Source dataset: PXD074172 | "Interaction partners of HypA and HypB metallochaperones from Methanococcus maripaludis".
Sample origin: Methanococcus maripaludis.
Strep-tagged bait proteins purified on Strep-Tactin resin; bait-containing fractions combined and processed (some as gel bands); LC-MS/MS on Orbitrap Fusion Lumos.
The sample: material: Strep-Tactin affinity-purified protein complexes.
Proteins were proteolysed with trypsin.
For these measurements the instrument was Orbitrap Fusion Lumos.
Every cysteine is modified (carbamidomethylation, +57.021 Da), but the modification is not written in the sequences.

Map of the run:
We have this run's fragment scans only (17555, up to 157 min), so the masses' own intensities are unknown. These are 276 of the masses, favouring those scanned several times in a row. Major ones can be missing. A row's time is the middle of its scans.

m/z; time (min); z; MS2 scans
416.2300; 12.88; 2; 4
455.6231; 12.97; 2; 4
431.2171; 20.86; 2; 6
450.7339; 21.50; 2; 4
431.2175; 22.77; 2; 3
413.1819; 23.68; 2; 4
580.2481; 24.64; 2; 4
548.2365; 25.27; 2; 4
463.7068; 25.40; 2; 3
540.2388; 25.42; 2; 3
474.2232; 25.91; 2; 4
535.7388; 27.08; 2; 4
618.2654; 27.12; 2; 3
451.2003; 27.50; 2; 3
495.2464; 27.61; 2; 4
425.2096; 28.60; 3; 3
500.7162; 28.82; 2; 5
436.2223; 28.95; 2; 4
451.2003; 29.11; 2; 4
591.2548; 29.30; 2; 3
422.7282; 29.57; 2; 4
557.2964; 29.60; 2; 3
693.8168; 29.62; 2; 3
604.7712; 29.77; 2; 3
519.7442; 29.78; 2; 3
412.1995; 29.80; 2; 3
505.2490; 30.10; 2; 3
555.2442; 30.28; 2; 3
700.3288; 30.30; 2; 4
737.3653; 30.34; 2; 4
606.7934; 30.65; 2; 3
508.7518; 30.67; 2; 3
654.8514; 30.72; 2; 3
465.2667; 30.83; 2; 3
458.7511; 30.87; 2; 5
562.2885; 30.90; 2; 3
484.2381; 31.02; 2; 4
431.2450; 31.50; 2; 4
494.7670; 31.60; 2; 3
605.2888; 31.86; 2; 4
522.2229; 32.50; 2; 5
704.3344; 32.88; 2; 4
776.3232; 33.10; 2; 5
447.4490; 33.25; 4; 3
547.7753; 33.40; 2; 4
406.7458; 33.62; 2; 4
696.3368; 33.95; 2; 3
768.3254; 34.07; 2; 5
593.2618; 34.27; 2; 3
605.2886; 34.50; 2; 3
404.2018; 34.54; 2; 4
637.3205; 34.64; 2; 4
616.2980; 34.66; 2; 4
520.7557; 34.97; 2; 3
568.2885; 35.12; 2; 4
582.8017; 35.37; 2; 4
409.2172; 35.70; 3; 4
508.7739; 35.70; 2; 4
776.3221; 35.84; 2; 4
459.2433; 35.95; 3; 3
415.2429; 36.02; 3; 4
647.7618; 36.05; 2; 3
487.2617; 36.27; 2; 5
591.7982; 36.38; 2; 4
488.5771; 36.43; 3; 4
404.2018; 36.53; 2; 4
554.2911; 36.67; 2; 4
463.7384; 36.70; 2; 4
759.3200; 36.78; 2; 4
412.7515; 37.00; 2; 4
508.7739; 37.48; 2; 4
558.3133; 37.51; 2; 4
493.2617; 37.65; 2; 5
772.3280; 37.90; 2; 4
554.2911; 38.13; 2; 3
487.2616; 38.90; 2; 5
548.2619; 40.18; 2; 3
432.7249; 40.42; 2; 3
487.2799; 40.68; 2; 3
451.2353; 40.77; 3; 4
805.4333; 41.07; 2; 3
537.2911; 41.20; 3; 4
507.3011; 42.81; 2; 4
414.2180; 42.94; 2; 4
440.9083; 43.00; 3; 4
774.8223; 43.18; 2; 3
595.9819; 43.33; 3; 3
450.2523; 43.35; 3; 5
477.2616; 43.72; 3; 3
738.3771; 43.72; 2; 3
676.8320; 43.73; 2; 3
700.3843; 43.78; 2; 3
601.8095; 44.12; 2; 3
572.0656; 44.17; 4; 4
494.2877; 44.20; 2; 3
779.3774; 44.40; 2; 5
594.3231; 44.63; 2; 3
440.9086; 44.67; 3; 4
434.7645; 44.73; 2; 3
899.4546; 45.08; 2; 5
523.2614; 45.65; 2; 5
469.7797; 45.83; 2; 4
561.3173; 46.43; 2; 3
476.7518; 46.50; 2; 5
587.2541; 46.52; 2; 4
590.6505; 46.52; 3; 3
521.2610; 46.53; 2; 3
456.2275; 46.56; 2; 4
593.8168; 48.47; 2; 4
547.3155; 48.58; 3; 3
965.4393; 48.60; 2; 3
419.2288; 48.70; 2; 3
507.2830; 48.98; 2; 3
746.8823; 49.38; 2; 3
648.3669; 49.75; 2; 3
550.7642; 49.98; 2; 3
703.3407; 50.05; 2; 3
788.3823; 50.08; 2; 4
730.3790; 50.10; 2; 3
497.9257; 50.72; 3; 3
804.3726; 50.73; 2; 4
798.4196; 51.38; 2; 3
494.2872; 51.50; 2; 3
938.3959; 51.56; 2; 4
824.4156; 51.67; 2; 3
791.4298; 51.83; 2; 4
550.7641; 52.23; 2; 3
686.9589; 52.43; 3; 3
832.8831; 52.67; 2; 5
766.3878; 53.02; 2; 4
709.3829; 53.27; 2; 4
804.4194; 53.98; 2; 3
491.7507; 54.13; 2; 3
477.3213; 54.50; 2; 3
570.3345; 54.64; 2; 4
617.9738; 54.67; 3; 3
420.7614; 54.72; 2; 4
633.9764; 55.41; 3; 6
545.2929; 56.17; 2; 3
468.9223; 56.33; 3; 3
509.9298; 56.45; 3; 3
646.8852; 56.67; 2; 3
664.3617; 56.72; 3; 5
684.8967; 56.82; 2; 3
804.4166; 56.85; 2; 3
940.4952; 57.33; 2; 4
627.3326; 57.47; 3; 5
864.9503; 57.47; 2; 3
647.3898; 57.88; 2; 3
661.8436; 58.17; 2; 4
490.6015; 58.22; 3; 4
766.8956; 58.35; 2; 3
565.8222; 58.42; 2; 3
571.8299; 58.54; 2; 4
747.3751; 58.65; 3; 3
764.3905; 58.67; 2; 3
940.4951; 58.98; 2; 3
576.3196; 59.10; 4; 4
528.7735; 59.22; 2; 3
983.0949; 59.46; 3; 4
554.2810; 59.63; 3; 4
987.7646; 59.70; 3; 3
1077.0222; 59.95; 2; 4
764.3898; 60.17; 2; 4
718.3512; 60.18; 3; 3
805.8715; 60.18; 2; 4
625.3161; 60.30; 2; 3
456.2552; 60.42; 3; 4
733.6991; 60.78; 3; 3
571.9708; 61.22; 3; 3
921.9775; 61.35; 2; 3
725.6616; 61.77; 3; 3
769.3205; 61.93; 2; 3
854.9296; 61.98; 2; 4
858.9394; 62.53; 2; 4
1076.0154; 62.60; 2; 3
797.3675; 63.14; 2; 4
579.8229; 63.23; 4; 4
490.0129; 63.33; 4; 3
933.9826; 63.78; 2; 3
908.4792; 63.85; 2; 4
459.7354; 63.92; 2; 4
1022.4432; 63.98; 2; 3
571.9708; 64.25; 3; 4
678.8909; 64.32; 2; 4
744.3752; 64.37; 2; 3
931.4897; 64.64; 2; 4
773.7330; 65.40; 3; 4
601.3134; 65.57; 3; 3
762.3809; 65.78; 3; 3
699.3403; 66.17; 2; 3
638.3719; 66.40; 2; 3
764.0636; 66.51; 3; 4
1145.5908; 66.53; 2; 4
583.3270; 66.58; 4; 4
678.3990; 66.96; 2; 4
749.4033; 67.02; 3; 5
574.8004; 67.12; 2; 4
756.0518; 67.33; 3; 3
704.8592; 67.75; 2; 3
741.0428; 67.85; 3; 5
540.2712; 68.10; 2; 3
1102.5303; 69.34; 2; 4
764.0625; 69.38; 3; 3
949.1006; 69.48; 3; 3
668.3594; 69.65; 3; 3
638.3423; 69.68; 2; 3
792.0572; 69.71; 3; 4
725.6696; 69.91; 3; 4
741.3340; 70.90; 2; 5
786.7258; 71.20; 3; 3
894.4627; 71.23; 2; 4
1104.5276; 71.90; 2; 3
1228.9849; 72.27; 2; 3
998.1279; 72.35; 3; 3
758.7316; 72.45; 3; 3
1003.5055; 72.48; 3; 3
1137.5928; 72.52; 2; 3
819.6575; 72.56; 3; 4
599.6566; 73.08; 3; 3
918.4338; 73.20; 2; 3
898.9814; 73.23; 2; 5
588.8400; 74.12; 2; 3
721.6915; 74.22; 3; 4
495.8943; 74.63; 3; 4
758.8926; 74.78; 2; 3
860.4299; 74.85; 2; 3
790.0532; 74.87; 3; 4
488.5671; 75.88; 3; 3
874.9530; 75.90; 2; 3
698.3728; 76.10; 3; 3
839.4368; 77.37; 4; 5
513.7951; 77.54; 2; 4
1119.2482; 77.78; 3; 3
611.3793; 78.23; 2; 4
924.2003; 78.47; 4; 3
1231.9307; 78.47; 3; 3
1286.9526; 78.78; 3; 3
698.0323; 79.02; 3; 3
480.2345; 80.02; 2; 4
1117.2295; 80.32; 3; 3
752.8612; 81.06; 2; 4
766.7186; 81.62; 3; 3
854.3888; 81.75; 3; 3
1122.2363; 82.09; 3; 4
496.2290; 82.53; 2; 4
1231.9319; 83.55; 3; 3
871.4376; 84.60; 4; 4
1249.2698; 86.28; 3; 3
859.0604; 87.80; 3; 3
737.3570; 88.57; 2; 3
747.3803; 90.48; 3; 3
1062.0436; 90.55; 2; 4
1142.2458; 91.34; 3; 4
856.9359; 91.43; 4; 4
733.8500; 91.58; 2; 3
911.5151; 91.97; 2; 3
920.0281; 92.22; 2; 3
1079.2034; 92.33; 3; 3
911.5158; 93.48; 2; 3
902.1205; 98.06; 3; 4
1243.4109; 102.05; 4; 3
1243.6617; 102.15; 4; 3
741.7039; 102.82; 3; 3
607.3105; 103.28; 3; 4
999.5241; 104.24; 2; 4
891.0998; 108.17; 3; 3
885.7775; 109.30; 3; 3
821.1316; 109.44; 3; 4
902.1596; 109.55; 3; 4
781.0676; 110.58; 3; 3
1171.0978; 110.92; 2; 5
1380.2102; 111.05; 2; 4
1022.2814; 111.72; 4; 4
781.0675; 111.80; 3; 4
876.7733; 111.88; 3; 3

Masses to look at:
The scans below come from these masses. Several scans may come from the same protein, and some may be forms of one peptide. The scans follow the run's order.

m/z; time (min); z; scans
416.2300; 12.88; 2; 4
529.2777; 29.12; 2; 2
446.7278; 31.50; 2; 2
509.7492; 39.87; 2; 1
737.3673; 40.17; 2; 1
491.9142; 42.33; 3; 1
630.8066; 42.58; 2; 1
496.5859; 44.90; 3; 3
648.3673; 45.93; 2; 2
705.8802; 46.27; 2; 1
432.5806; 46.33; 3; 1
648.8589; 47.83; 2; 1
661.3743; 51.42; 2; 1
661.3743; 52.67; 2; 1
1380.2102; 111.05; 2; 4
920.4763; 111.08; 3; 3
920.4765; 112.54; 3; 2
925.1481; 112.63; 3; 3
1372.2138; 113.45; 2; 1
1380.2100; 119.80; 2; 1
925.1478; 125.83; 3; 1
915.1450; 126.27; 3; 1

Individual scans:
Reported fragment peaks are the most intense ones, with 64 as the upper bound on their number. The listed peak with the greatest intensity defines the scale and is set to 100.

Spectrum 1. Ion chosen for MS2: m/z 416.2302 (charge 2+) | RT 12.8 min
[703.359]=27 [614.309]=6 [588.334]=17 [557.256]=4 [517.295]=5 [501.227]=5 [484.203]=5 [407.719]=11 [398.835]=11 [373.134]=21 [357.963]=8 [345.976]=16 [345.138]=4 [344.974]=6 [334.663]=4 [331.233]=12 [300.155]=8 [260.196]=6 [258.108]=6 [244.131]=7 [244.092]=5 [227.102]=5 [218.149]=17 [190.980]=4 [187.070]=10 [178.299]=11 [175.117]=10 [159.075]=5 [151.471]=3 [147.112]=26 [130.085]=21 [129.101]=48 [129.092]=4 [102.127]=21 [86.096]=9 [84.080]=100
Shortlist: {"KDAGELAK": "fairly high, 95%", "KDGAELAK": "very low, 5%"}
From: H(2)/formate:CoB-CoM heterodisulfide,ferredoxin reductase subunit A (hdrA, Q6LWL2)
Peak assignments (best match): [(84.080, "immonium K-NH3"), (129.101, "y1-H2O"), (703.359, "y7"), (147.112, "y1"), (373.134, "internal DAGE"), (130.085, "y1-NH3"), (218.149, "y2"), (588.334, "y6"), (331.233, "y3"), (407.719, "precursor-NH3++"), (86.096, "immonium L/I"), (300.155, "internal GEL"), (244.131, "b2"), (258.108, "internal AGE"), (614.309, "b6"), (244.092, "internal DAG"), (484.203, "b5-NH3"), (227.102, "b2-NH3"), (501.227, "b5"), (517.295, "y5"), (334.663, "b7-NH3++")]

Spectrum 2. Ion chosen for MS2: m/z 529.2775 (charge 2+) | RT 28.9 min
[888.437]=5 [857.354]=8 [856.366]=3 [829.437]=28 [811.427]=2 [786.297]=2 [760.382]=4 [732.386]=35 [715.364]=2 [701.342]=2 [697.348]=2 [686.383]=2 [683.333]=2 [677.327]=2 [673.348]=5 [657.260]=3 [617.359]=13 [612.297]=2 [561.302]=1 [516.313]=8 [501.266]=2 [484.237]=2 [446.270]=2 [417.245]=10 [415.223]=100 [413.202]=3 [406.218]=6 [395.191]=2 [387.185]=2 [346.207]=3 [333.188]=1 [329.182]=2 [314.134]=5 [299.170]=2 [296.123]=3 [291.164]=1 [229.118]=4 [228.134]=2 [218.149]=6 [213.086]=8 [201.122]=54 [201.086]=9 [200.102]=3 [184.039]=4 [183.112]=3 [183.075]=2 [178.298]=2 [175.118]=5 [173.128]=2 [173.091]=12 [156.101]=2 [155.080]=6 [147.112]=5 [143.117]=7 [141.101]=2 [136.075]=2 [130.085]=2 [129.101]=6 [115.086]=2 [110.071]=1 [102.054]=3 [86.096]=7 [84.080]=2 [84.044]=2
Shortlist: {"DIPDTVAQAK": "high, 99%"}
From: H(2)/formate:CoB-CoM heterodisulfide,ferredoxin reductase subunit A (hdrA, Q6LWL2)
Peak assignments: [(415.223, "y8++"), (201.122, "a2"), (732.386, "y7"), (829.437, "y8"), (617.359, "y6"), (417.245, "y4"), (213.086, "internal PD"), (516.313, "y5"), (86.096, "immonium L/I"), (406.218, "y8-H2O++"), (129.101, "y1-H2O"), (218.149, "y2"), (147.112, "y1"), (314.134, "internal PDT"), (229.118, "b2"), (200.102, "internal AQ"), (346.207, "y3"), (413.202, "internal PDTV"), (296.123, "internal PDT-H2O"), (329.182, "y3-NH3"), (484.237, "internal PDTVA"), (612.297, "internal PDTVAQ"), (84.080, "immonium K-NH3"), (715.364, "y7-NH3"), (84.044, "immonium Q-NH3"), (130.085, "y1-NH3"), (387.185, "internal DTVA"), (299.170, "internal VAQ"), (811.427, "y8-H2O")]

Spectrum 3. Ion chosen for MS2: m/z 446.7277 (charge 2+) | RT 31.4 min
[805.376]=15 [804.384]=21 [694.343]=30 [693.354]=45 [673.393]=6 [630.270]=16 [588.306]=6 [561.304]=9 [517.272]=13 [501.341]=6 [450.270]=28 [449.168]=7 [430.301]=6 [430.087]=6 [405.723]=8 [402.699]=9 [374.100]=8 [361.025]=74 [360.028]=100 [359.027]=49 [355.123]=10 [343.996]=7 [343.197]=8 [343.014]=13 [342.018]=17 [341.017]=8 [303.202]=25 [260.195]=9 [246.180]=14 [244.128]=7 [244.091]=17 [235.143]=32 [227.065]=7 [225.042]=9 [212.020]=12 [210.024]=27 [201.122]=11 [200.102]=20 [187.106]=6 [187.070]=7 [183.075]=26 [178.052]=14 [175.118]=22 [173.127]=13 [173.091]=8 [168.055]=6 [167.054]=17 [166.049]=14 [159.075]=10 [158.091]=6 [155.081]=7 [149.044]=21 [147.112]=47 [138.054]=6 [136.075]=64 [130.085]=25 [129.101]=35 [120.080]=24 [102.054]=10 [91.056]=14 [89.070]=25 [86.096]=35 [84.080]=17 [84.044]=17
Shortlist: {"AQDQFGVK": "high, 99%"}
From: H(2)/formate:CoB-CoM heterodisulfide,ferredoxin reductase subunit A (hdrA, Q6LWL2)
Peak assignments: [(147.112, "y1"), (693.354, "y6"), (129.101, "y1-H2O"), (450.270, "y4"), (183.075, "b2-NH3"), (303.202, "y3"), (130.085, "y1-NH3"), (120.080, "immonium F"), (804.384, "y7-NH3"), (200.102, "b2"), (84.080, "immonium K-NH3"), (84.044, "immonium Q-NH3"), (246.180, "y2"), (402.699, "y7-NH3++"), (561.304, "y5-NH3")]

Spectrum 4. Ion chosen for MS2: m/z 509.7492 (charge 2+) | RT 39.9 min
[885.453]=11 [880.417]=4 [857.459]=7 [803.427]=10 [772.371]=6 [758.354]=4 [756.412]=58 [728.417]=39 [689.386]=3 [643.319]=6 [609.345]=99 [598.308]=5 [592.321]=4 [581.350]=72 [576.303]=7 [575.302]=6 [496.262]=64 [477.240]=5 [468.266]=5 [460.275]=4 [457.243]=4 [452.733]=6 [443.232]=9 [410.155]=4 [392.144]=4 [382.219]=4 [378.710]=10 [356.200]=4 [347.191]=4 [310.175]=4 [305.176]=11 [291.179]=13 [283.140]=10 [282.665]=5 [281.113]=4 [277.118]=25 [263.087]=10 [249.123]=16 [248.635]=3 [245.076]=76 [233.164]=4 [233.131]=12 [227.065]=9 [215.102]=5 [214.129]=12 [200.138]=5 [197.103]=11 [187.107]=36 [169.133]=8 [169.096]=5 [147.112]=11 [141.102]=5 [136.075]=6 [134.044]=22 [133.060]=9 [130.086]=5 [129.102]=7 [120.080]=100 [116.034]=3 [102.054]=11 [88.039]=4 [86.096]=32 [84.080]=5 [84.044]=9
Shortlist: {"GRPANIFED": "high, 99%"}
From: H(2)/formate:CoB-CoM heterodisulfide,ferredoxin reductase subunit A (hdrA, Q6LWL2)
Peak assignments: [(120.080, "immonium F"), (609.345, "b6"), (245.076, "y2-H2O"), (581.350, "a6"), (496.262, "b5"), (756.412, "b7"), (728.417, "a7"), (86.096, "immonium L/I"), (277.118, "internal FE"), (134.044, "y1"), (249.123, "internal FE-CO"), (214.129, "b2"), (197.103, "b2-NH3"), (102.054, "immonium E"), (305.176, "b6++"), (885.453, "b8"), (263.087, "y2"), (283.140, "internal PAN"), (378.710, "b7++"), (84.044, "immonium E-H2O"), (443.232, "b8++"), (857.459, "a8"), (169.096, "internal PA"), (468.266, "a5"), (141.102, "internal PA-CO"), (392.144, "y3-H2O"), (410.155, "y3"), (592.321, "b6-NH3"), (88.039, "immonium D"), (382.219, "b4"), (248.635, "b5++"), (116.034, "y1-H2O")]

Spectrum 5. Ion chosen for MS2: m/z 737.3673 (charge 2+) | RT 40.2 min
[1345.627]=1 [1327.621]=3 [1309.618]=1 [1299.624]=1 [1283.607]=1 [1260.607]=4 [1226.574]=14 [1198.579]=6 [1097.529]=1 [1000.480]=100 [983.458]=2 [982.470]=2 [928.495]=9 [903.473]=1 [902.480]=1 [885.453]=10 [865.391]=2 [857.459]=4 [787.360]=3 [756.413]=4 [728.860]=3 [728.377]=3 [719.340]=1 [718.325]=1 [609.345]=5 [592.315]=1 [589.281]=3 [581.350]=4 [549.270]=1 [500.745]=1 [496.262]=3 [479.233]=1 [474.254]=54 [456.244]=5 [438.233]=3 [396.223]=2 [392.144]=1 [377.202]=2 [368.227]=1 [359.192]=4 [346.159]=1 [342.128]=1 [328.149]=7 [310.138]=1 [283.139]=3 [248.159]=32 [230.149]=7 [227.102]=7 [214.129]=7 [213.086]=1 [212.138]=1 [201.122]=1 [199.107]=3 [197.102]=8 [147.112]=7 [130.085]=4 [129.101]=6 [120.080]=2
Relative to scan 4, the neutral mass is about 455.24 Da heavier. Shared peaks include that scan's b2, b5, b6, b7 and b8. Moved by the same mass: that scan's y1 to 589.281 (y5 here), y2 to 718.325 (y6 here), y3 to 865.391 (y7 here).
Shortlist: {"GRPANIFEDPETK": "high, 99%"}
From: H(2)/formate:CoB-CoM heterodisulfide,ferredoxin reductase subunit A (hdrA, Q6LWL2)
Peak assignments: [(1000.480, "b9"), (474.254, "y4"), (248.159, "y2"), (1226.574, "b11"), (885.453, "b8"), (197.102, "b2-NH3"), (147.112, "y1"), (227.102, "internal PE"), (328.149, "internal PET"), (230.149, "y2-H2O"), (214.129, "b2"), (129.101, "y1-H2O"), (1198.579, "a11"), (609.345, "b6"), (456.244, "y4-H2O"), (857.459, "a8"), (130.085, "y1-NH3"), (1260.607, "y11"), (756.413, "b7"), (581.350, "a6"), (359.192, "y3-H2O"), (283.139, "internal PAN"), (728.860, "precursor-NH3++"), (1327.621, "b12"), (589.281, "y5"), (496.262, "b5"), (199.107, "internal PE-CO"), (865.391, "y7"), (377.202, "y3"), (120.080, "immonium F"), (982.470, "b9-H2O"), (396.223, "internal PANI"), (983.458, "b9-NH3"), (718.325, "y6"), (1309.618, "b12-H2O"), (392.144, "internal FED"), (1299.624, "a12"), (310.138, "internal PET-H2O"), (592.315, "b6-NH3"), (500.745, "b9++"), (549.270, "b10++"), (479.233, "b5-NH3"), (342.128, "internal EDP"), (213.086, "internal DP"), (1097.529, "b10")]

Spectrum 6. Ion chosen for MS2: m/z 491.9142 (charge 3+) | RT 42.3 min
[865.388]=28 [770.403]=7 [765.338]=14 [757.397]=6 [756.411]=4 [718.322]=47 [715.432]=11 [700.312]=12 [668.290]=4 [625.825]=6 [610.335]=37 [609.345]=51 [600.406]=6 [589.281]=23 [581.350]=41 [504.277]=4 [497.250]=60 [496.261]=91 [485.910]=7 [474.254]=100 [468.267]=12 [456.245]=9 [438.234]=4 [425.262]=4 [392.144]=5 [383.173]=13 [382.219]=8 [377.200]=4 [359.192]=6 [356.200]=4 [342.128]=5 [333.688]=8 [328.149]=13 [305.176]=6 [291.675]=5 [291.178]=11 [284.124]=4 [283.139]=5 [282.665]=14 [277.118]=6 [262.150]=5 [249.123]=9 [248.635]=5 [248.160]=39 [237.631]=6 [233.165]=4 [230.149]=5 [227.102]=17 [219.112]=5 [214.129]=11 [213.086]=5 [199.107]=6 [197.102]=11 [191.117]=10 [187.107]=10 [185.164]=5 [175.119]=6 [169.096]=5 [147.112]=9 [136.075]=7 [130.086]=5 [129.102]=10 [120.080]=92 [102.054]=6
Same neutral mass as scan 5, at another charge, but 2 min later. Recurring here: scan 5's b7, y1, y2, y3, y4, y5, y6 and y7.
Shortlist: {"GRPANIFEDPETK": "high, 99%"}
From: H(2)/formate:CoB-CoM heterodisulfide,ferredoxin reductase subunit A (hdrA, Q6LWL2)
Peak assignments: [(474.254, "y4"), (120.080, "immonium F"), (496.261, "b5"), (609.345, "b6"), (718.322, "y6"), (581.350, "a6"), (248.160, "y2"), (865.388, "y7"), (589.281, "y5"), (227.102, "internal PE"), (328.149, "internal PET"), (468.267, "a5"), (700.312, "y6-H2O"), (214.129, "b2"), (197.102, "b2-NH3"), (129.102, "y1-H2O"), (147.112, "y1"), (249.123, "internal FE-CO"), (456.245, "y4-H2O"), (382.219, "b4"), (485.910, "precursor-H2O+++"), (359.192, "y3-H2O"), (237.631, "y4++"), (277.118, "internal FE"), (102.054, "immonium E"), (305.176, "b6++"), (199.107, "internal PE-CO"), (248.635, "b5++"), (169.096, "internal PA"), (230.149, "y2-H2O"), (392.144, "internal FED"), (213.086, "internal DP"), (342.128, "internal EDP"), (283.139, "internal PAN"), (130.086, "y1-NH3"), (756.411, "b7"), (377.200, "y3")]

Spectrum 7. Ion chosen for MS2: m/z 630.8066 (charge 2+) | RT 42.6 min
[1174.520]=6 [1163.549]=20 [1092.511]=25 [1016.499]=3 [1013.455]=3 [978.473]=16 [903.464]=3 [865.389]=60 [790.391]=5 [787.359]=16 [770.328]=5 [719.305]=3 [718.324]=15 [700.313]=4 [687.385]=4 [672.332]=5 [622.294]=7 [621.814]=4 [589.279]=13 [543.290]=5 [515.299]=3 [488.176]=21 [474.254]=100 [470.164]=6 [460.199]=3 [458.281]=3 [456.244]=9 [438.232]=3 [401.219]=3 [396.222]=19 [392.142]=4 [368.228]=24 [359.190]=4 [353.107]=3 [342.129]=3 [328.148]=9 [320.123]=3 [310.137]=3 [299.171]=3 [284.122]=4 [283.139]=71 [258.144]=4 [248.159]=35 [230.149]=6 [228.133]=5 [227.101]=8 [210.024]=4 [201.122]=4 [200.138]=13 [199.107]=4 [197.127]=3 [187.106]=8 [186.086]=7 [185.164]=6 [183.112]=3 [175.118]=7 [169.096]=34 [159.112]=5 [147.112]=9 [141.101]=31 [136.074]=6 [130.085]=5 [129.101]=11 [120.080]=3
Compared with scan 5, the neutral mass is about 213.12 Da lighter. The peaks in common include that scan's y1, y2, y4, y5, y6 and y7. Shifted by that mass: that scan's b5 to 283.139 (b3 here), b6 to 396.222 (b4 here), b7 to 543.290 (b5 here), b8 to 672.332 (b6 here), b9 to 787.359 (b7 here).
Shortlist: {"PANIFEDPETK": "high, 99%"}
From: H(2)/formate:CoB-CoM heterodisulfide,ferredoxin reductase subunit A (hdrA, Q6LWL2)
Peak assignments: [(474.254, "y4"), (283.139, "b3"), (865.389, "y7"), (248.159, "y2"), (169.096, "b2"), (141.101, "a2"), (1092.511, "y9"), (368.228, "a4"), (1163.549, "y10"), (396.222, "b4"), (978.473, "y8"), (787.359, "b7"), (718.324, "y6"), (200.138, "internal NI-CO"), (589.279, "y5"), (129.101, "y1-H2O"), (147.112, "y1"), (328.148, "internal PET"), (456.244, "y4-H2O"), (227.101, "internal PE"), (622.294, "precursor-NH3++"), (186.086, "internal AN"), (230.149, "y2-H2O"), (543.290, "b5"), (228.133, "internal NI"), (770.328, "b7-NH3"), (672.332, "b6"), (130.085, "y1-NH3"), (359.190, "y3-H2O"), (392.142, "internal FED"), (199.107, "internal PE-CO"), (700.313, "y6-H2O"), (299.171, "internal ANI"), (120.080, "immonium F"), (342.129, "internal EDP"), (1013.455, "b9"), (310.137, "internal PET-H2O")]

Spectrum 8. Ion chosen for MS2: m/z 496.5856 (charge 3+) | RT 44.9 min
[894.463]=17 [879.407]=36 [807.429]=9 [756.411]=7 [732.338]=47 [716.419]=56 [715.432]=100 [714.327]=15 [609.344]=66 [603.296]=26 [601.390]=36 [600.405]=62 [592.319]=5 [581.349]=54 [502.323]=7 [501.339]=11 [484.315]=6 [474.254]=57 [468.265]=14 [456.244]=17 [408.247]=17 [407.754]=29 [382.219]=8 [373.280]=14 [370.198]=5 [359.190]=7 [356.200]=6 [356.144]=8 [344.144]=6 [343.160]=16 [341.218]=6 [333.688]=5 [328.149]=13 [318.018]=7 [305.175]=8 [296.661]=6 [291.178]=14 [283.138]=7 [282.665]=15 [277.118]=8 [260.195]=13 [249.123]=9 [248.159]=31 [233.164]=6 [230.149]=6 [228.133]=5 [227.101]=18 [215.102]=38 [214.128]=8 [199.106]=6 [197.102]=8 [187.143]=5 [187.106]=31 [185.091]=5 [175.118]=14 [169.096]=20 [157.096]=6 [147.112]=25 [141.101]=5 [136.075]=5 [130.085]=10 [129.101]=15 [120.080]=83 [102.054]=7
Shortlist: unidentified

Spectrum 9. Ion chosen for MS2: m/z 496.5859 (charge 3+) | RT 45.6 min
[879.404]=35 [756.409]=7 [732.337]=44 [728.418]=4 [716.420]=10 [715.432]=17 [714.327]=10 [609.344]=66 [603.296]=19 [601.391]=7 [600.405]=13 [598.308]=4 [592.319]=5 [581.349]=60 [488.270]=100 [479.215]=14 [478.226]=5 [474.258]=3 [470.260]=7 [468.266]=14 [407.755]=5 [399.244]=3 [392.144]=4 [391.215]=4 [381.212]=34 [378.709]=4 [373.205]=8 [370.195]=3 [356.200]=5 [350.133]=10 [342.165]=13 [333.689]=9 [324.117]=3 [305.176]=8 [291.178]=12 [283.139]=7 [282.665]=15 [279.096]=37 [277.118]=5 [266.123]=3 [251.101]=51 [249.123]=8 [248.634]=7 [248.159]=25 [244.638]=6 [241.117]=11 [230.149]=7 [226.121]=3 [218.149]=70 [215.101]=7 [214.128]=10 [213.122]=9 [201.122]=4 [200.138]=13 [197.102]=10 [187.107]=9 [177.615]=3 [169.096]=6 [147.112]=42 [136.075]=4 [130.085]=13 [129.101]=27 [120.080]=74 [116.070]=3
Against scan 6, the neutral mass is about 14.02 Da heavier. Shared peaks include that scan's b2, b5++, b6, b6++, b7, y1 and y2. Moved by the same mass, divided by the ion's charge: that scan's y3 to 391.215, y4 to 488.270, y4++ to 244.638, y5 to 603.296, y6 to 732.337.
Shortlist: {"GRPANIFEDPE[+14.0157]TK": "fairly high, 90%"}
From: H(2)/formate:CoB-CoM heterodisulfide,ferredoxin reductase subunit A (hdrA, Q6LWL2)
Peak assignments: [(488.270, "y4"), (120.080, "immonium F"), (609.344, "b6"), (581.349, "a6"), (732.337, "y6"), (147.112, "y1"), (879.404, "y7"), (129.101, "y1-H2O"), (248.159, "y2"), (603.296, "y5"), (130.085, "y1-NH3"), (342.165, "internal PE[+14.0157]T"), (241.117, "internal PE[+14.0157]"), (197.102, "b2-NH3"), (214.128, "b2"), (714.327, "y6-H2O"), (213.122, "internal PE[+14.0157]-CO"), (187.107, "y3-H2O++"), (305.176, "b6++"), (373.205, "y3-H2O"), (249.123, "internal FE-CO"), (470.260, "y4-H2O"), (283.139, "internal PAN"), (756.409, "b7"), (230.149, "y2-H2O"), (248.634, "b5++"), (169.096, "internal PA"), (244.638, "y4++"), (277.118, "internal FE"), (592.319, "b6-NH3"), (391.215, "y3"), (392.144, "internal FED"), (378.709, "b7++"), (728.418, "a7"), (116.070, "y2-NH3++"), (370.195, "b7-NH3++")]

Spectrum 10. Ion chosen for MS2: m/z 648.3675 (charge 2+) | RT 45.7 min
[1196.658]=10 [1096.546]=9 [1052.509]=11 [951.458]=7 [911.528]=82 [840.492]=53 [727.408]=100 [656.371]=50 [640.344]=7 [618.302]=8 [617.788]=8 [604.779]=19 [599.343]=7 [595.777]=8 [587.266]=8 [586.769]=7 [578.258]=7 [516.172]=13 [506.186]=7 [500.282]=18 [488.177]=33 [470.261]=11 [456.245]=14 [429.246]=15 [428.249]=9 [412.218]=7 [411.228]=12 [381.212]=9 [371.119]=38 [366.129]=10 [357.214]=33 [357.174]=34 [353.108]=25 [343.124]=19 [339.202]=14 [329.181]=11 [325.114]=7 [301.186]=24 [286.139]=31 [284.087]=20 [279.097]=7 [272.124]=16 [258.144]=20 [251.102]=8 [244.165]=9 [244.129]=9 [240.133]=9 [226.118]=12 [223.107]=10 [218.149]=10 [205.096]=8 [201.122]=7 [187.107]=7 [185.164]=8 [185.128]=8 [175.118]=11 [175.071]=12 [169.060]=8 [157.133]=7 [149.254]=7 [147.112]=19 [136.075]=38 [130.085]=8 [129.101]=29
Shortlist: {"VDGIAIAGVAQGPK": "high, 99%"}
From: H(2)/formate:CoB-CoM heterodisulfide,ferredoxin reductase subunit A (hdrA, Q6LWL2)
Peak assignments: [(727.408, "y8"), (911.528, "y10"), (840.492, "y9"), (656.371, "y7"), (357.174, "internal DGIA"), (286.139, "internal DGI"), (129.101, "y1-H2O"), (301.186, "y3"), (147.112, "y1"), (500.282, "y5"), (272.124, "b3"), (429.246, "y4"), (456.245, "b5"), (1196.658, "y13"), (428.249, "a5"), (244.129, "a3"), (244.165, "y2"), (130.085, "y1-NH3"), (185.128, "internal IA"), (187.107, "a2"), (157.133, "internal IA-CO"), (412.218, "y4-NH3")]

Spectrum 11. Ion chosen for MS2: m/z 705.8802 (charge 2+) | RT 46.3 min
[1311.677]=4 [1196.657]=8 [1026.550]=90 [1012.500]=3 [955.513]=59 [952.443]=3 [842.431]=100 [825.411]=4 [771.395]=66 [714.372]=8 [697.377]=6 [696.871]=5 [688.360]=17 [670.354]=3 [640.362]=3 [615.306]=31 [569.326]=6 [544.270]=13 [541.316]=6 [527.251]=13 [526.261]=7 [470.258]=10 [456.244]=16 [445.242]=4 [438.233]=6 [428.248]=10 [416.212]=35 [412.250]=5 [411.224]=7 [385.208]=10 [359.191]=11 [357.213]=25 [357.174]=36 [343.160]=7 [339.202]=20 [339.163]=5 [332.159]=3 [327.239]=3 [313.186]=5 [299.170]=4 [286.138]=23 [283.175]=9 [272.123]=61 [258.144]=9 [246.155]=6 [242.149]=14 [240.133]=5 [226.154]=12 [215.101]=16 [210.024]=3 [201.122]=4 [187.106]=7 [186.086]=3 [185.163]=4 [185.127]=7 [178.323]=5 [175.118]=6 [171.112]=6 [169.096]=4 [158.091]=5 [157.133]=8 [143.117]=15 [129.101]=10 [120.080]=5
Against scan 10, the neutral mass is about 115.03 Da heavier. Recurring here: scan 10's b3 and b5. Shifted by that mass: scan 10's y2 to 359.191 (y3 here), y3 to 416.212 (y4 here), y4 to 544.270 (y5 here), y5 to 615.306 (y6 here), y7 to 771.395 (y8 here).
Shortlist: {"VDGIAIAGVAQGPKD": "high, 99%"}
From: H(2)/formate:CoB-CoM heterodisulfide,ferredoxin reductase subunit A (hdrA, Q6LWL2)
Peak assignments: [(842.431, "y9"), (1026.550, "y11"), (771.395, "y8"), (272.123, "b3"), (955.513, "y10"), (357.174, "internal DGIA"), (416.212, "y4"), (615.306, "y6"), (357.213, "a4"), (286.138, "internal DGI"), (456.244, "b5"), (215.101, "b2"), (143.117, "internal GI-CO"), (242.149, "internal GIA"), (544.270, "y5"), (226.154, "internal PK"), (359.191, "y3"), (385.208, "b4"), (428.248, "a5"), (283.175, "internal GPK"), (714.372, "y7"), (1196.657, "y13"), (157.133, "internal IA-CO"), (187.106, "a2"), (185.127, "internal IA"), (526.261, "y5-H2O"), (438.233, "b5-H2O"), (569.326, "b6"), (171.112, "internal GI"), (697.377, "b8"), (313.186, "internal AIAG"), (158.091, "internal QG-CO"), (696.871, "precursor-H2O++"), (299.170, "internal VAQ"), (1311.677, "y14"), (825.411, "y9-NH3"), (186.086, "internal QG"), (640.362, "b7")]

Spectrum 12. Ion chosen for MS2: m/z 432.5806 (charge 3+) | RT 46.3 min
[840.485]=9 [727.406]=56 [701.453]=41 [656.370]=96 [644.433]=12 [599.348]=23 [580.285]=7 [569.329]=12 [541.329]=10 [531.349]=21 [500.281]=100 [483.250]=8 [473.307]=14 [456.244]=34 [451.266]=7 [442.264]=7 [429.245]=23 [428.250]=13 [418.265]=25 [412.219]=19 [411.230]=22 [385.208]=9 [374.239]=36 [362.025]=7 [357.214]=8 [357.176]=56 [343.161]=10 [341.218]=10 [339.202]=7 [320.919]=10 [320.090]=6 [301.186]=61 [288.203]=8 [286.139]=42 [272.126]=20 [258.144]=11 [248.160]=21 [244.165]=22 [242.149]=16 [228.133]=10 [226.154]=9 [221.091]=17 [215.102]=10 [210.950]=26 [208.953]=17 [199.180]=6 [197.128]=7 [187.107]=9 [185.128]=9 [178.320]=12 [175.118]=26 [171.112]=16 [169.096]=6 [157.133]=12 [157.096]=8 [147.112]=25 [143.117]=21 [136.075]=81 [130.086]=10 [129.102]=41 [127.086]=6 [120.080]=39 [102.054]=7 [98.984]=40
The same neutral mass as scan 10, at another charge. Shared peaks include scan 10's y1, y2, y3, y4, y5, y7, y8 and y9.
Shortlist: {"VDGIAIAGVAQGPK": "high, 99%"}
From: H(2)/formate:CoB-CoM heterodisulfide,ferredoxin reductase subunit A (hdrA, Q6LWL2)
Peak assignments: [(500.281, "y5"), (656.370, "y7"), (301.186, "y3"), (357.176, "internal DGIA"), (727.406, "y8"), (286.139, "internal DGI"), (129.102, "y1-H2O"), (456.244, "b5"), (147.112, "y1"), (429.245, "y4"), (599.348, "y6"), (244.165, "y2"), (143.117, "internal GI-CO"), (272.126, "b3"), (412.219, "y4-NH3"), (171.112, "internal GI"), (242.149, "internal GIA"), (428.250, "a5"), (569.329, "b6"), (157.133, "internal IA-CO"), (130.086, "y1-NH3"), (541.329, "a6"), (215.102, "b2"), (228.133, "internal AGV"), (341.218, "internal IAGV"), (385.208, "b4"), (187.107, "a2"), (840.485, "y9"), (226.154, "y2-H2O"), (185.128, "internal IA"), (357.214, "a4"), (483.250, "y5-NH3"), (157.096, "internal GV")]
Probably mixed in: YGLLGITK (2+), giving b2 221.091, y2 248.160, y4 418.265, y5 531.349, y6 644.433, y7 701.453

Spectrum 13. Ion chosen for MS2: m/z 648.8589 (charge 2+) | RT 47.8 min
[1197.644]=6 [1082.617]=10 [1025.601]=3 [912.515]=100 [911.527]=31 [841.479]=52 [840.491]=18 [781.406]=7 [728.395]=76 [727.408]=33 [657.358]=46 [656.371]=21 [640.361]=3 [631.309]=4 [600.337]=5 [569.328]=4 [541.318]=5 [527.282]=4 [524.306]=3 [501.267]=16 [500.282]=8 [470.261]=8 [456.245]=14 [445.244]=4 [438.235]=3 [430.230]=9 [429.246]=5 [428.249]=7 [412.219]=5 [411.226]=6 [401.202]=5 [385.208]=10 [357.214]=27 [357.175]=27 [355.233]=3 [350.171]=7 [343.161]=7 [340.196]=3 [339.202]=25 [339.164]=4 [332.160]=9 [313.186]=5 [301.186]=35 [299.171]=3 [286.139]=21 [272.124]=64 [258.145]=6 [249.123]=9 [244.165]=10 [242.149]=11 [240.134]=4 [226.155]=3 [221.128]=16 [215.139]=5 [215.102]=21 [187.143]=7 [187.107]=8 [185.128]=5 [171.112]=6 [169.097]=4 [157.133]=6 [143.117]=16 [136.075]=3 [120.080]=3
Relative to scan 10, the neutral mass is about 0.98 Da heavier. Shared peaks include scan 10's b3, b5, y2 and y3. Shifted by that mass: that scan's y4 to 430.230, y5 to 501.267, y7 to 657.358, y8 to 728.395, y9 to 841.479.
Shortlist: {"VDGIAIAGVAQ[+0.9840]GPK": "fairly high, 95%"}
From: H(2)/formate:CoB-CoM heterodisulfide,ferredoxin reductase subunit A (hdrA, Q6LWL2)
Peak assignments: [(912.515, "y10"), (728.395, "y8"), (272.124, "b3"), (841.479, "y9"), (657.358, "y7"), (301.186, "y3"), (357.175, "internal DGIA"), (357.214, "a4"), (215.102, "b2"), (286.139, "internal DGI"), (501.267, "y5"), (143.117, "internal GI-CO"), (456.245, "b5"), (242.149, "internal GIA"), (1082.617, "y12"), (385.208, "b4"), (244.165, "y2"), (430.230, "y4"), (187.107, "a2"), (428.249, "a5"), (157.133, "internal IA-CO"), (1197.644, "y13"), (171.112, "internal GI"), (600.337, "y6"), (412.219, "y4-H2O"), (185.128, "internal IA"), (313.186, "internal AIAG"), (569.328, "b6"), (299.171, "internal AGVA"), (438.235, "b5-H2O"), (1025.601, "y11"), (226.155, "y2-H2O"), (640.361, "b7"), (355.233, "internal GIAI")]

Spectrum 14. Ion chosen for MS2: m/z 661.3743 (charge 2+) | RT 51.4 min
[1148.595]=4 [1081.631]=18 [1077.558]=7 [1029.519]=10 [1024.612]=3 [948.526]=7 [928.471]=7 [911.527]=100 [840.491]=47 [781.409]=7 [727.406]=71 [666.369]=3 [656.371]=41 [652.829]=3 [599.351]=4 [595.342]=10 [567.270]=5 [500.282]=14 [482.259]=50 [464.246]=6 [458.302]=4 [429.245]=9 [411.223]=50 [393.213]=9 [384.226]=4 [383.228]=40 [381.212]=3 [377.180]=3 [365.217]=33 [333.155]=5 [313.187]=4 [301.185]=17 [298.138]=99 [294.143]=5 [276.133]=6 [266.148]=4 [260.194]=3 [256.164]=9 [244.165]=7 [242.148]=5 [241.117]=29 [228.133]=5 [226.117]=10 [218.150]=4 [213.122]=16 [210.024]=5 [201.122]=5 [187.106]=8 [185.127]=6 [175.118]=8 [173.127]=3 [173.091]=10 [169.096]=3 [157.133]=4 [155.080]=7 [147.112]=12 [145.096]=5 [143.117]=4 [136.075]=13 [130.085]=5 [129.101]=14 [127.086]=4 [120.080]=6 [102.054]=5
Relative to scan 10, this peptide measures about 26.01 Da heavier. Recurring here: scan 10's y2, y3, y4, y5, y7, y8, y9 and y10. Shifted by that mass: scan 10's b3 to 298.138, b5 to 482.259.
Shortlist: {"[+26.0157]-VDGIAIAGVAQGPK": "fairly high, 85%"}
From: H(2)/formate:CoB-CoM heterodisulfide,ferredoxin reductase subunit A (hdrA, Q6LWL2)
Peak assignments: [(911.527, "y10"), (298.138, "b3"), (727.406, "y8"), (482.259, "b5"), (411.223, "b4"), (840.491, "y9"), (656.371, "y7"), (383.228, "a4"), (241.117, "b2"), (1081.631, "y12"), (301.185, "y3"), (213.122, "a2"), (500.282, "y5"), (129.101, "y1-H2O"), (147.112, "y1"), (595.342, "b6"), (393.213, "b4-H2O"), (256.164, "internal AIA"), (429.245, "y4"), (244.165, "y2"), (155.080, "internal GP"), (464.246, "b5-H2O"), (185.127, "internal IA"), (242.148, "internal GIA"), (228.133, "internal AGV"), (130.085, "y1-NH3"), (157.133, "internal IA-CO"), (599.351, "y6"), (127.086, "internal GP-CO"), (313.187, "internal AIAG"), (1024.612, "y11")]

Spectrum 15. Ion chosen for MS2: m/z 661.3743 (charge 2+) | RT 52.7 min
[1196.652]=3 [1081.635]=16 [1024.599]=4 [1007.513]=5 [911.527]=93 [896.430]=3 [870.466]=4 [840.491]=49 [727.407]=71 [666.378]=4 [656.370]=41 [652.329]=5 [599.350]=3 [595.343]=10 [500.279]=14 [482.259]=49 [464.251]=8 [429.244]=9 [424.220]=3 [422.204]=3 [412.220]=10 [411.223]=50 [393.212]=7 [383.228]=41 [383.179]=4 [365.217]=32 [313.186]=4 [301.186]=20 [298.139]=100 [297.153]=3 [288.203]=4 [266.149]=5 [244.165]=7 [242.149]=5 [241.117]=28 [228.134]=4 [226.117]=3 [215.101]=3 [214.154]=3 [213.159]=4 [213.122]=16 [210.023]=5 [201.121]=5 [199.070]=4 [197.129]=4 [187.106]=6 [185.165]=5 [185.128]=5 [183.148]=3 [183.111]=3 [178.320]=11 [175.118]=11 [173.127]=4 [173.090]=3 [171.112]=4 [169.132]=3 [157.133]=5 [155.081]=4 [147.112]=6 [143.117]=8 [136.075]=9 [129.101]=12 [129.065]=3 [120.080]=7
Same precursor as scan 14. The peaks in common include that scan's y4, y5, y6, y7, y8, y9, y10 and y12.
Shortlist: {"[+26.0157]-VDGIAIAGVAQGPK": "fairly high, 85%"}
From: H(2)/formate:CoB-CoM heterodisulfide,ferredoxin reductase subunit A (hdrA, Q6LWL2)
Peak assignments: [(298.139, "b3"), (911.527, "y10"), (727.407, "y8"), (411.223, "b4"), (840.491, "y9"), (482.259, "b5"), (656.370, "y7"), (383.228, "a4"), (241.117, "b2"), (301.186, "y3"), (1081.635, "y12"), (213.122, "a2"), (500.279, "y5"), (129.101, "y1-H2O"), (412.220, "y4-NH3"), (595.343, "b6"), (429.244, "y4"), (464.251, "b5-H2O"), (143.117, "internal GI-CO"), (244.165, "y2"), (393.212, "b4-H2O"), (147.112, "y1"), (185.128, "internal IA"), (242.149, "internal GIA"), (157.133, "internal IA-CO"), (313.186, "internal AIAG"), (171.112, "internal GI"), (666.378, "b7"), (228.134, "internal AGV"), (155.081, "internal GP"), (599.350, "y6"), (129.065, "internal AG"), (1196.652, "y13")]

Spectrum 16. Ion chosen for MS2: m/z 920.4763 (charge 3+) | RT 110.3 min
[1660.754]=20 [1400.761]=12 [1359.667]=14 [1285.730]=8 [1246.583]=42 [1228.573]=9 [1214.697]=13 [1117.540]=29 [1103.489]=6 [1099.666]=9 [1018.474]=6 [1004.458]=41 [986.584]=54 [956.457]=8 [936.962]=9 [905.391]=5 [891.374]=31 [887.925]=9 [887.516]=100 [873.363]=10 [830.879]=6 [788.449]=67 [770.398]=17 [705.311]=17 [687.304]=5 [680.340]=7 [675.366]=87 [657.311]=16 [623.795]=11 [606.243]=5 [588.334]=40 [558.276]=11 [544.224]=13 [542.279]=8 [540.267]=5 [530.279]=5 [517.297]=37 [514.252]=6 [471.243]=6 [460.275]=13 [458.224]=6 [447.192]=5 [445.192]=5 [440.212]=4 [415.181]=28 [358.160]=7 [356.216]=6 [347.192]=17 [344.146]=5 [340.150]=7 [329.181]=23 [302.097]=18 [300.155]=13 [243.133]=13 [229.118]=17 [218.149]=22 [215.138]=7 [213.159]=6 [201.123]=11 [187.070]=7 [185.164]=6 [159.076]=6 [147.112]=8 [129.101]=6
Shortlist: {"VEDTLM[+15.9949]GEILEIDADLVVLSAGLEAK": "high, 99%"}
From: H(2)/formate:CoB-CoM heterodisulfide,ferredoxin reductase subunit A (hdrA, Q6LWL2)
Peak assignments: [(887.516, "y9"), (675.366, "y7"), (788.449, "y8"), (986.584, "y10"), (1246.583, "b11"), (1004.458, "b9"), (588.334, "y6"), (517.297, "y5"), (891.374, "b8"), (1117.540, "b10"), (415.181, "internal IDAD"), (329.181, "y3-H2O"), (218.149, "y2"), (1660.754, "b15"), (302.097, "internal DAD"), (705.311, "b6"), (229.118, "b2"), (347.192, "y3"), (1359.667, "b12"), (460.275, "y4"), (300.155, "internal GEI"), (1214.697, "y12"), (243.133, "internal EI"), (1400.761, "y14"), (201.123, "a2"), (558.276, "b5"), (873.363, "b8-H2O"), (1099.666, "y11"), (1228.573, "b11-H2O"), (147.112, "y1"), (1285.730, "y13"), (340.150, "internal EID-H2O"), (215.138, "internal TL"), (187.070, "internal GE"), (358.160, "internal EID"), (471.243, "internal LEID"), (213.159, "internal LV"), (159.076, "internal SA"), (185.164, "internal LV-CO"), (129.101, "y1-H2O"), (356.216, "internal EIL"), (445.192, "b4"), (687.304, "b6-H2O"), (344.146, "b3"), (447.192, "internal LM[+15.9949]GE"), (530.279, "a5"), (540.267, "b5-H2O")]

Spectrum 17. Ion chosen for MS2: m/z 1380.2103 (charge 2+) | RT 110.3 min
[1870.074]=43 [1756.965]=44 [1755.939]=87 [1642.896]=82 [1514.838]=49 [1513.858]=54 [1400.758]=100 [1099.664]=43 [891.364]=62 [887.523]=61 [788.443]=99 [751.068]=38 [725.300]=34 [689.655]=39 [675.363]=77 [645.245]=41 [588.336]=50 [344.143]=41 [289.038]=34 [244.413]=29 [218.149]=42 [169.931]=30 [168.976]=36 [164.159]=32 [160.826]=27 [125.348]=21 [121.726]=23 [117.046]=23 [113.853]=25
Same neutral mass as scan 16, at another charge and at about the same time. Shared peaks include that scan's b8, y2, y6, y7, y8, y9, y11 and y14.
Shortlist: {"VEDTLM[+15.9949]GEILEIDADLVVLSAGLEAK": "fairly high, 90%"}
From: H(2)/formate:CoB-CoM heterodisulfide,ferredoxin reductase subunit A (hdrA, Q6LWL2)
Peak assignments: [(1400.758, "y14"), (788.443, "y8"), (1755.939, "y17"), (1642.896, "y16"), (675.363, "y7"), (891.364, "b8"), (887.523, "y9"), (1513.858, "y15"), (588.336, "y6"), (1099.664, "y11"), (218.149, "y2"), (344.143, "b3")]

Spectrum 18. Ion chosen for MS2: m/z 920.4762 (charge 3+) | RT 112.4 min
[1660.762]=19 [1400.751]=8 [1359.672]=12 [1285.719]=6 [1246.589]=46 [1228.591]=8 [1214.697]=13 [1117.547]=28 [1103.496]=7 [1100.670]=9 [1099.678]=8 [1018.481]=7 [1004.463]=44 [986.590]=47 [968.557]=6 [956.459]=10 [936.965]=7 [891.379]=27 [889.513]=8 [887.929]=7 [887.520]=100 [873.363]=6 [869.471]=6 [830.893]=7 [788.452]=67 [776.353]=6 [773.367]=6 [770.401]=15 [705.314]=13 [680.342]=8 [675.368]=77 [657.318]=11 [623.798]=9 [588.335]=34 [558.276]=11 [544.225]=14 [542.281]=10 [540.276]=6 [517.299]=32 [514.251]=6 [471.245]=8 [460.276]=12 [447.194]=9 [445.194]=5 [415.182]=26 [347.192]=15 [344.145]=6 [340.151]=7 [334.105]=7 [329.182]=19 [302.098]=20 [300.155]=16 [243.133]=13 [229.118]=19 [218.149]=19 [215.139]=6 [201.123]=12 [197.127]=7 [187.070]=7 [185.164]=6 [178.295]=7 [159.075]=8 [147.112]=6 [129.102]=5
Same precursor as scan 16, but 2 min later. The peaks in common include that scan's y6, y7, y8, y9, y10, y11, y12 and y14.
Shortlist: {"VEDTLM[+15.9949]GEILEIDADLVVLSAGLEAK": "high, 99%"}
From: H(2)/formate:CoB-CoM heterodisulfide,ferredoxin reductase subunit A (hdrA, Q6LWL2)
Peak assignments: [(887.520, "y9"), (675.368, "y7"), (788.452, "y8"), (986.590, "y10"), (1246.589, "b11"), (1004.463, "b9"), (588.335, "y6"), (517.299, "y5"), (1117.547, "b10"), (891.379, "b8"), (415.182, "internal IDAD"), (302.098, "internal DAD"), (329.182, "y3-H2O"), (218.149, "y2"), (229.118, "b2"), (1660.762, "b15"), (300.155, "internal GEI"), (347.192, "y3"), (1214.697, "y12"), (243.133, "internal EI"), (705.314, "b6"), (201.123, "a2"), (1359.672, "b12"), (460.276, "y4"), (558.276, "b5"), (447.194, "internal LM[+15.9949]GE"), (1099.678, "y11"), (159.075, "internal SA"), (1228.591, "b11-H2O"), (471.245, "internal LEID"), (1400.751, "y14"), (197.127, "internal TL-H2O"), (187.070, "internal GE"), (334.105, "internal M[+15.9949]GE"), (344.145, "b3"), (147.112, "y1"), (873.363, "b8-H2O"), (215.139, "internal TL"), (445.194, "b4"), (129.102, "y1-H2O")]

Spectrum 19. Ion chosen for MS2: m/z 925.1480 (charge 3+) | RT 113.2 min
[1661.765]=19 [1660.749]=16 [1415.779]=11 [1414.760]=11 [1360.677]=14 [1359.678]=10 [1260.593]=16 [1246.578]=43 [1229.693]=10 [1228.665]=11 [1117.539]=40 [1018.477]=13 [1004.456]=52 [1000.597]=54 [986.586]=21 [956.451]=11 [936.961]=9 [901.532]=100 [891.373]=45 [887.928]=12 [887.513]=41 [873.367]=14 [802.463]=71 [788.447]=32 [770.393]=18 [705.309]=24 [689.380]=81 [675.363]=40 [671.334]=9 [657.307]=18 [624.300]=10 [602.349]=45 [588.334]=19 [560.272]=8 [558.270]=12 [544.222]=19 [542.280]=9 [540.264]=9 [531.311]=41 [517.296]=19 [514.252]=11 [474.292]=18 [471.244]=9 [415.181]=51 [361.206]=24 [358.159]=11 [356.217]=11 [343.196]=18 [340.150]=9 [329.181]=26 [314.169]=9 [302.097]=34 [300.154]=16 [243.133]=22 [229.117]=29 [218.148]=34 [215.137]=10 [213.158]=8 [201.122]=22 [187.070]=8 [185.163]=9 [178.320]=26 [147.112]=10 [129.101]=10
Against scan 16, the neutral mass is about 14.02 Da heavier. Recurring here: scan 16's b6, b8, b9, b10, b11, b15, y1 and y2. Moved by the same mass: that scan's y3 to 361.206, y4 to 474.292, y5 to 531.311, y6 to 602.349, y7 to 689.380.
Shortlist: {"VEDTLM[+15.9949]GEILEIDADLVVLSAGLE[+14.0157]AK": "fairly high, 90%"}
From: H(2)/formate:CoB-CoM heterodisulfide,ferredoxin reductase subunit A (hdrA, Q6LWL2)
Peak assignments: [(901.532, "y9"), (689.380, "y7"), (802.463, "y8"), (1000.597, "y10"), (1004.456, "b9"), (415.181, "internal IDAD"), (891.373, "b8"), (602.349, "y6"), (1246.578, "b11"), (531.311, "y5"), (1117.539, "b10"), (302.097, "internal DAD"), (218.148, "y2"), (229.117, "b2"), (329.181, "internal LSAG"), (361.206, "y3"), (705.309, "b6"), (243.133, "internal EI"), (201.122, "a2"), (1661.765, "b15 M+1"), (343.196, "y3-H2O"), (474.292, "y4"), (1660.749, "b15"), (300.154, "internal GEI"), (873.367, "b8-H2O"), (558.270, "b5"), (356.217, "internal EIL"), (358.159, "internal EID"), (1414.760, "y14"), (215.137, "internal TL"), (147.112, "y1"), (129.101, "y1-H2O"), (314.169, "internal GLE[+14.0157]"), (185.163, "internal LV-CO"), (540.264, "b5-H2O"), (471.244, "internal LEID"), (340.150, "internal EID-H2O"), (213.158, "internal LV"), (187.070, "internal GE")]

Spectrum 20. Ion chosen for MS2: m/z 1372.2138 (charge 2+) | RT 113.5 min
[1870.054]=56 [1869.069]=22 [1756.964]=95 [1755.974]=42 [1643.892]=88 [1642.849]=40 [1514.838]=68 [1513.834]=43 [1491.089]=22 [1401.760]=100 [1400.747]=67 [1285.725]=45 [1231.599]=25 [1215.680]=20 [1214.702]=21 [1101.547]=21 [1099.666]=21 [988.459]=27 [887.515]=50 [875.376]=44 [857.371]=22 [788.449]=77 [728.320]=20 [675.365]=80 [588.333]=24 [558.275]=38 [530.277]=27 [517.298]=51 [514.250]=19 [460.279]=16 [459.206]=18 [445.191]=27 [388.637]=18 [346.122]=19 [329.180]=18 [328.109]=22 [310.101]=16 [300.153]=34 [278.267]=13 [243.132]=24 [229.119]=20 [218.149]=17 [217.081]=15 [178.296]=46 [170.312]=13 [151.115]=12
Compared with scan 17, the neutral mass is about 15.99 Da lighter. Shared peaks include scan 17's y6, y7, y8, y9, y11, y14, y15 and y17. Moved by the same mass: that scan's b8 to 875.376.
Shortlist: {"VEDTLMGEILEIDADLVVLSAGLEAK": "high, 99%"}
From: H(2)/formate:CoB-CoM heterodisulfide,ferredoxin reductase subunit A (hdrA, Q6LWL2)
Peak assignments: [(1401.760, "y14 M+1"), (675.365, "y7"), (788.449, "y8"), (1514.838, "y15 M+1"), (1400.747, "y14"), (517.298, "y5"), (887.515, "y9"), (1285.725, "y13"), (875.376, "b8"), (1513.834, "y15"), (1755.974, "y17"), (558.275, "b5"), (300.153, "internal GEI"), (530.277, "a5"), (988.459, "b9"), (445.191, "b4"), (588.333, "y6"), (243.132, "internal EI"), (1869.069, "y18"), (857.371, "b8-H2O"), (1099.666, "y11"), (1101.547, "b10"), (1214.702, "y12"), (728.320, "b7-H2O"), (229.119, "b2"), (346.122, "internal EDT"), (459.206, "internal EDTL"), (329.180, "y3-H2O"), (218.149, "y2"), (460.279, "y4"), (217.081, "internal DT")]

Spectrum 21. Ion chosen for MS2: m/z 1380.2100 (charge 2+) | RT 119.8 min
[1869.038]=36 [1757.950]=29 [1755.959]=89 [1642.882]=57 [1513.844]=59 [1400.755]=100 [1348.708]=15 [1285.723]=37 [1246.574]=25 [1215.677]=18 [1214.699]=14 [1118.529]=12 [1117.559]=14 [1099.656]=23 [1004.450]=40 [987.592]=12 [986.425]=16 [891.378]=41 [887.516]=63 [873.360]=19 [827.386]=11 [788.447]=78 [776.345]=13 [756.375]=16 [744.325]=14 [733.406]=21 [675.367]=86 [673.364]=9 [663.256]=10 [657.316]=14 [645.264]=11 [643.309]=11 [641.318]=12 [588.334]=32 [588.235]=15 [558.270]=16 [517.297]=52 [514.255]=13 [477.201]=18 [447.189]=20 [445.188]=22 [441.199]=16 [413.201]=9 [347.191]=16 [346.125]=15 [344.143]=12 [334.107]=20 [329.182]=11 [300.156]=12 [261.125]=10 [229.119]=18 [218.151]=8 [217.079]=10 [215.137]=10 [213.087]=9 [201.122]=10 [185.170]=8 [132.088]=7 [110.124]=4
Same precursor as scan 17, but 10 min later. Shared peaks include that scan's y7, y8, y9, y11, y14, y15, y16 and y17.
Shortlist: {"VEDTLM[+15.9949]GEILEIDADLVVLSAGLEAK": "high, 99%"}
From: H(2)/formate:CoB-CoM heterodisulfide,ferredoxin reductase subunit A (hdrA, Q6LWL2)
Peak assignments: [(1400.755, "y14"), (1755.959, "y17"), (675.367, "y7"), (788.447, "y8"), (887.516, "y9"), (1513.844, "y15"), (1642.882, "y16"), (517.297, "y5"), (891.378, "b8"), (1004.450, "b9"), (1285.723, "y13"), (1869.038, "y18"), (588.334, "y6"), (1246.574, "b11"), (1099.656, "y11"), (445.188, "b4"), (447.189, "internal LM[+15.9949]GE"), (334.107, "internal M[+15.9949]GE"), (873.360, "b8-H2O"), (477.201, "internal DTLM[+15.9949]"), (229.119, "b2"), (347.191, "y3"), (558.270, "b5"), (346.125, "internal EDT"), (744.325, "b7-H2O"), (1214.699, "y12"), (1117.559, "b10"), (300.156, "internal GEI"), (344.143, "b3"), (329.182, "y3-H2O"), (201.122, "a2"), (217.079, "internal DT"), (261.125, "internal LM[+15.9949]"), (215.137, "internal TL"), (218.151, "y2")]

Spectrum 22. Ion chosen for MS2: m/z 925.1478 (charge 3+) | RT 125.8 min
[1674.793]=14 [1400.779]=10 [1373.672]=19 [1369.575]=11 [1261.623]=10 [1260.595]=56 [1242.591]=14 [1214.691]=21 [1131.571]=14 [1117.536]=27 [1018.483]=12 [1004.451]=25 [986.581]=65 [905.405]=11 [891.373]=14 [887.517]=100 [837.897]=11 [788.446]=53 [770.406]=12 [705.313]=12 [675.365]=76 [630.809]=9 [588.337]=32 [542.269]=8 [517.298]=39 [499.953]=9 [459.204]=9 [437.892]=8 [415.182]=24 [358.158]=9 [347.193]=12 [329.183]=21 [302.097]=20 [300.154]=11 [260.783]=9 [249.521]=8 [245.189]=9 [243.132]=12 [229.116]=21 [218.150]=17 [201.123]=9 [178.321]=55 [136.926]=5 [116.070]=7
Shortlist: no peptide assigned

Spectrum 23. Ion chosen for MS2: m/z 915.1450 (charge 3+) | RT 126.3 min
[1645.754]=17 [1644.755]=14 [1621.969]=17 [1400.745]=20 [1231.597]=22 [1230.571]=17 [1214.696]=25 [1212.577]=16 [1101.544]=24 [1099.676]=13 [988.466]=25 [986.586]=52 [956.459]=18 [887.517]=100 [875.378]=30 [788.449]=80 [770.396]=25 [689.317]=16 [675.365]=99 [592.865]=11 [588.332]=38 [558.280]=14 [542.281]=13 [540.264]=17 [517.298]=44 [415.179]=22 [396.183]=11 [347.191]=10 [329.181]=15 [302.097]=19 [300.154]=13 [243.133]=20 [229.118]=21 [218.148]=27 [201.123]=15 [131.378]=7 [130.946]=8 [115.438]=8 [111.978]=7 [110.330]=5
The same neutral mass as scan 20, at another charge, but 13 min later. Shared peaks include that scan's y5, y6, y7, y8, y9, y11, y12 and y14.
Shortlist: {"VEDTLMGEILEIDADLVVLSAGLEAK": "high, 99%"}
From: H(2)/formate:CoB-CoM heterodisulfide,ferredoxin reductase subunit A (hdrA, Q6LWL2)
Peak assignments: [(887.517, "y9"), (675.365, "y7"), (788.449, "y8"), (986.586, "y10"), (517.298, "y5"), (588.332, "y6"), (875.378, "b8"), (218.148, "y2"), (1214.696, "y12"), (988.466, "b9"), (1101.544, "b10"), (415.179, "internal IDAD"), (229.118, "b2"), (1400.745, "y14"), (243.133, "internal EI"), (302.097, "internal DAD"), (540.264, "b5-H2O"), (1230.571, "b11"), (1645.754, "b15 M+1"), (1212.577, "b11-H2O"), (689.317, "b6"), (329.181, "y3-H2O"), (201.123, "a2"), (1644.755, "b15"), (558.280, "b5"), (1099.676, "y11"), (300.154, "internal GEI"), (347.191, "y3")]

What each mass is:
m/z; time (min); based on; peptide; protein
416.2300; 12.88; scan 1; KDAGELAK; hdrA
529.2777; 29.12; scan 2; DIPDTVAQAK; hdrA
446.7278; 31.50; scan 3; AQDQFGVK; hdrA
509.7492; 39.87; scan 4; GRPANIFED; hdrA
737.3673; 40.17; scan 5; GRPANIFEDPETK; hdrA
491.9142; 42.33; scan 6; GRPANIFEDPETK; hdrA
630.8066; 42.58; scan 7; PANIFEDPETK; hdrA
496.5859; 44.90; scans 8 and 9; GRPANIFEDPE[+14.0157]TK; hdrA
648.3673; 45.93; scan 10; VDGIAIAGVAQGPK; hdrA
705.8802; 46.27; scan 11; VDGIAIAGVAQGPKD; hdrA
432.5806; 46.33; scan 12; VDGIAIAGVAQGPK; hdrA
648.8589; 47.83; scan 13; VDGIAIAGVAQ[+0.9840]GPK; hdrA
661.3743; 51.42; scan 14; [+26.0157]-VDGIAIAGVAQGPK; hdrA
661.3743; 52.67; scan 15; [+26.0157]-VDGIAIAGVAQGPK; hdrA
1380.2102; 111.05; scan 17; VEDTLM[+15.9949]GEILEIDADLVVLSAGLEAK; hdrA
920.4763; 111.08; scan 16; VEDTLM[+15.9949]GEILEIDADLVVLSAGLEAK; hdrA
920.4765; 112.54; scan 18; VEDTLM[+15.9949]GEILEIDADLVVLSAGLEAK; hdrA
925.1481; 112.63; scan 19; VEDTLM[+15.9949]GEILEIDADLVVLSAGLE[+14.0157]AK; hdrA
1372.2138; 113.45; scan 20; VEDTLMGEILEIDADLVVLSAGLEAK; hdrA
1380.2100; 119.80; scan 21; VEDTLM[+15.9949]GEILEIDADLVVLSAGLEAK; hdrA
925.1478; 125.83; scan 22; unlabelled; -
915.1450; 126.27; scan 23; VEDTLMGEILEIDADLVVLSAGLEAK; hdrA

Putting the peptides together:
- Scans 1, 2, 3, 4, 5, 6, 7, 9, 10, 11, 12, 13, 14, 15, 16, 17, 18, 19, 20, 21 and 23: 9 peptides of H(2)/formate:CoB-CoM heterodisulfide,ferredoxin reductase subunit A (hdrA, Q6LWL2). These scans cover residues 444-451, 455-467, 473-506 and 532-555 of its 658 residues.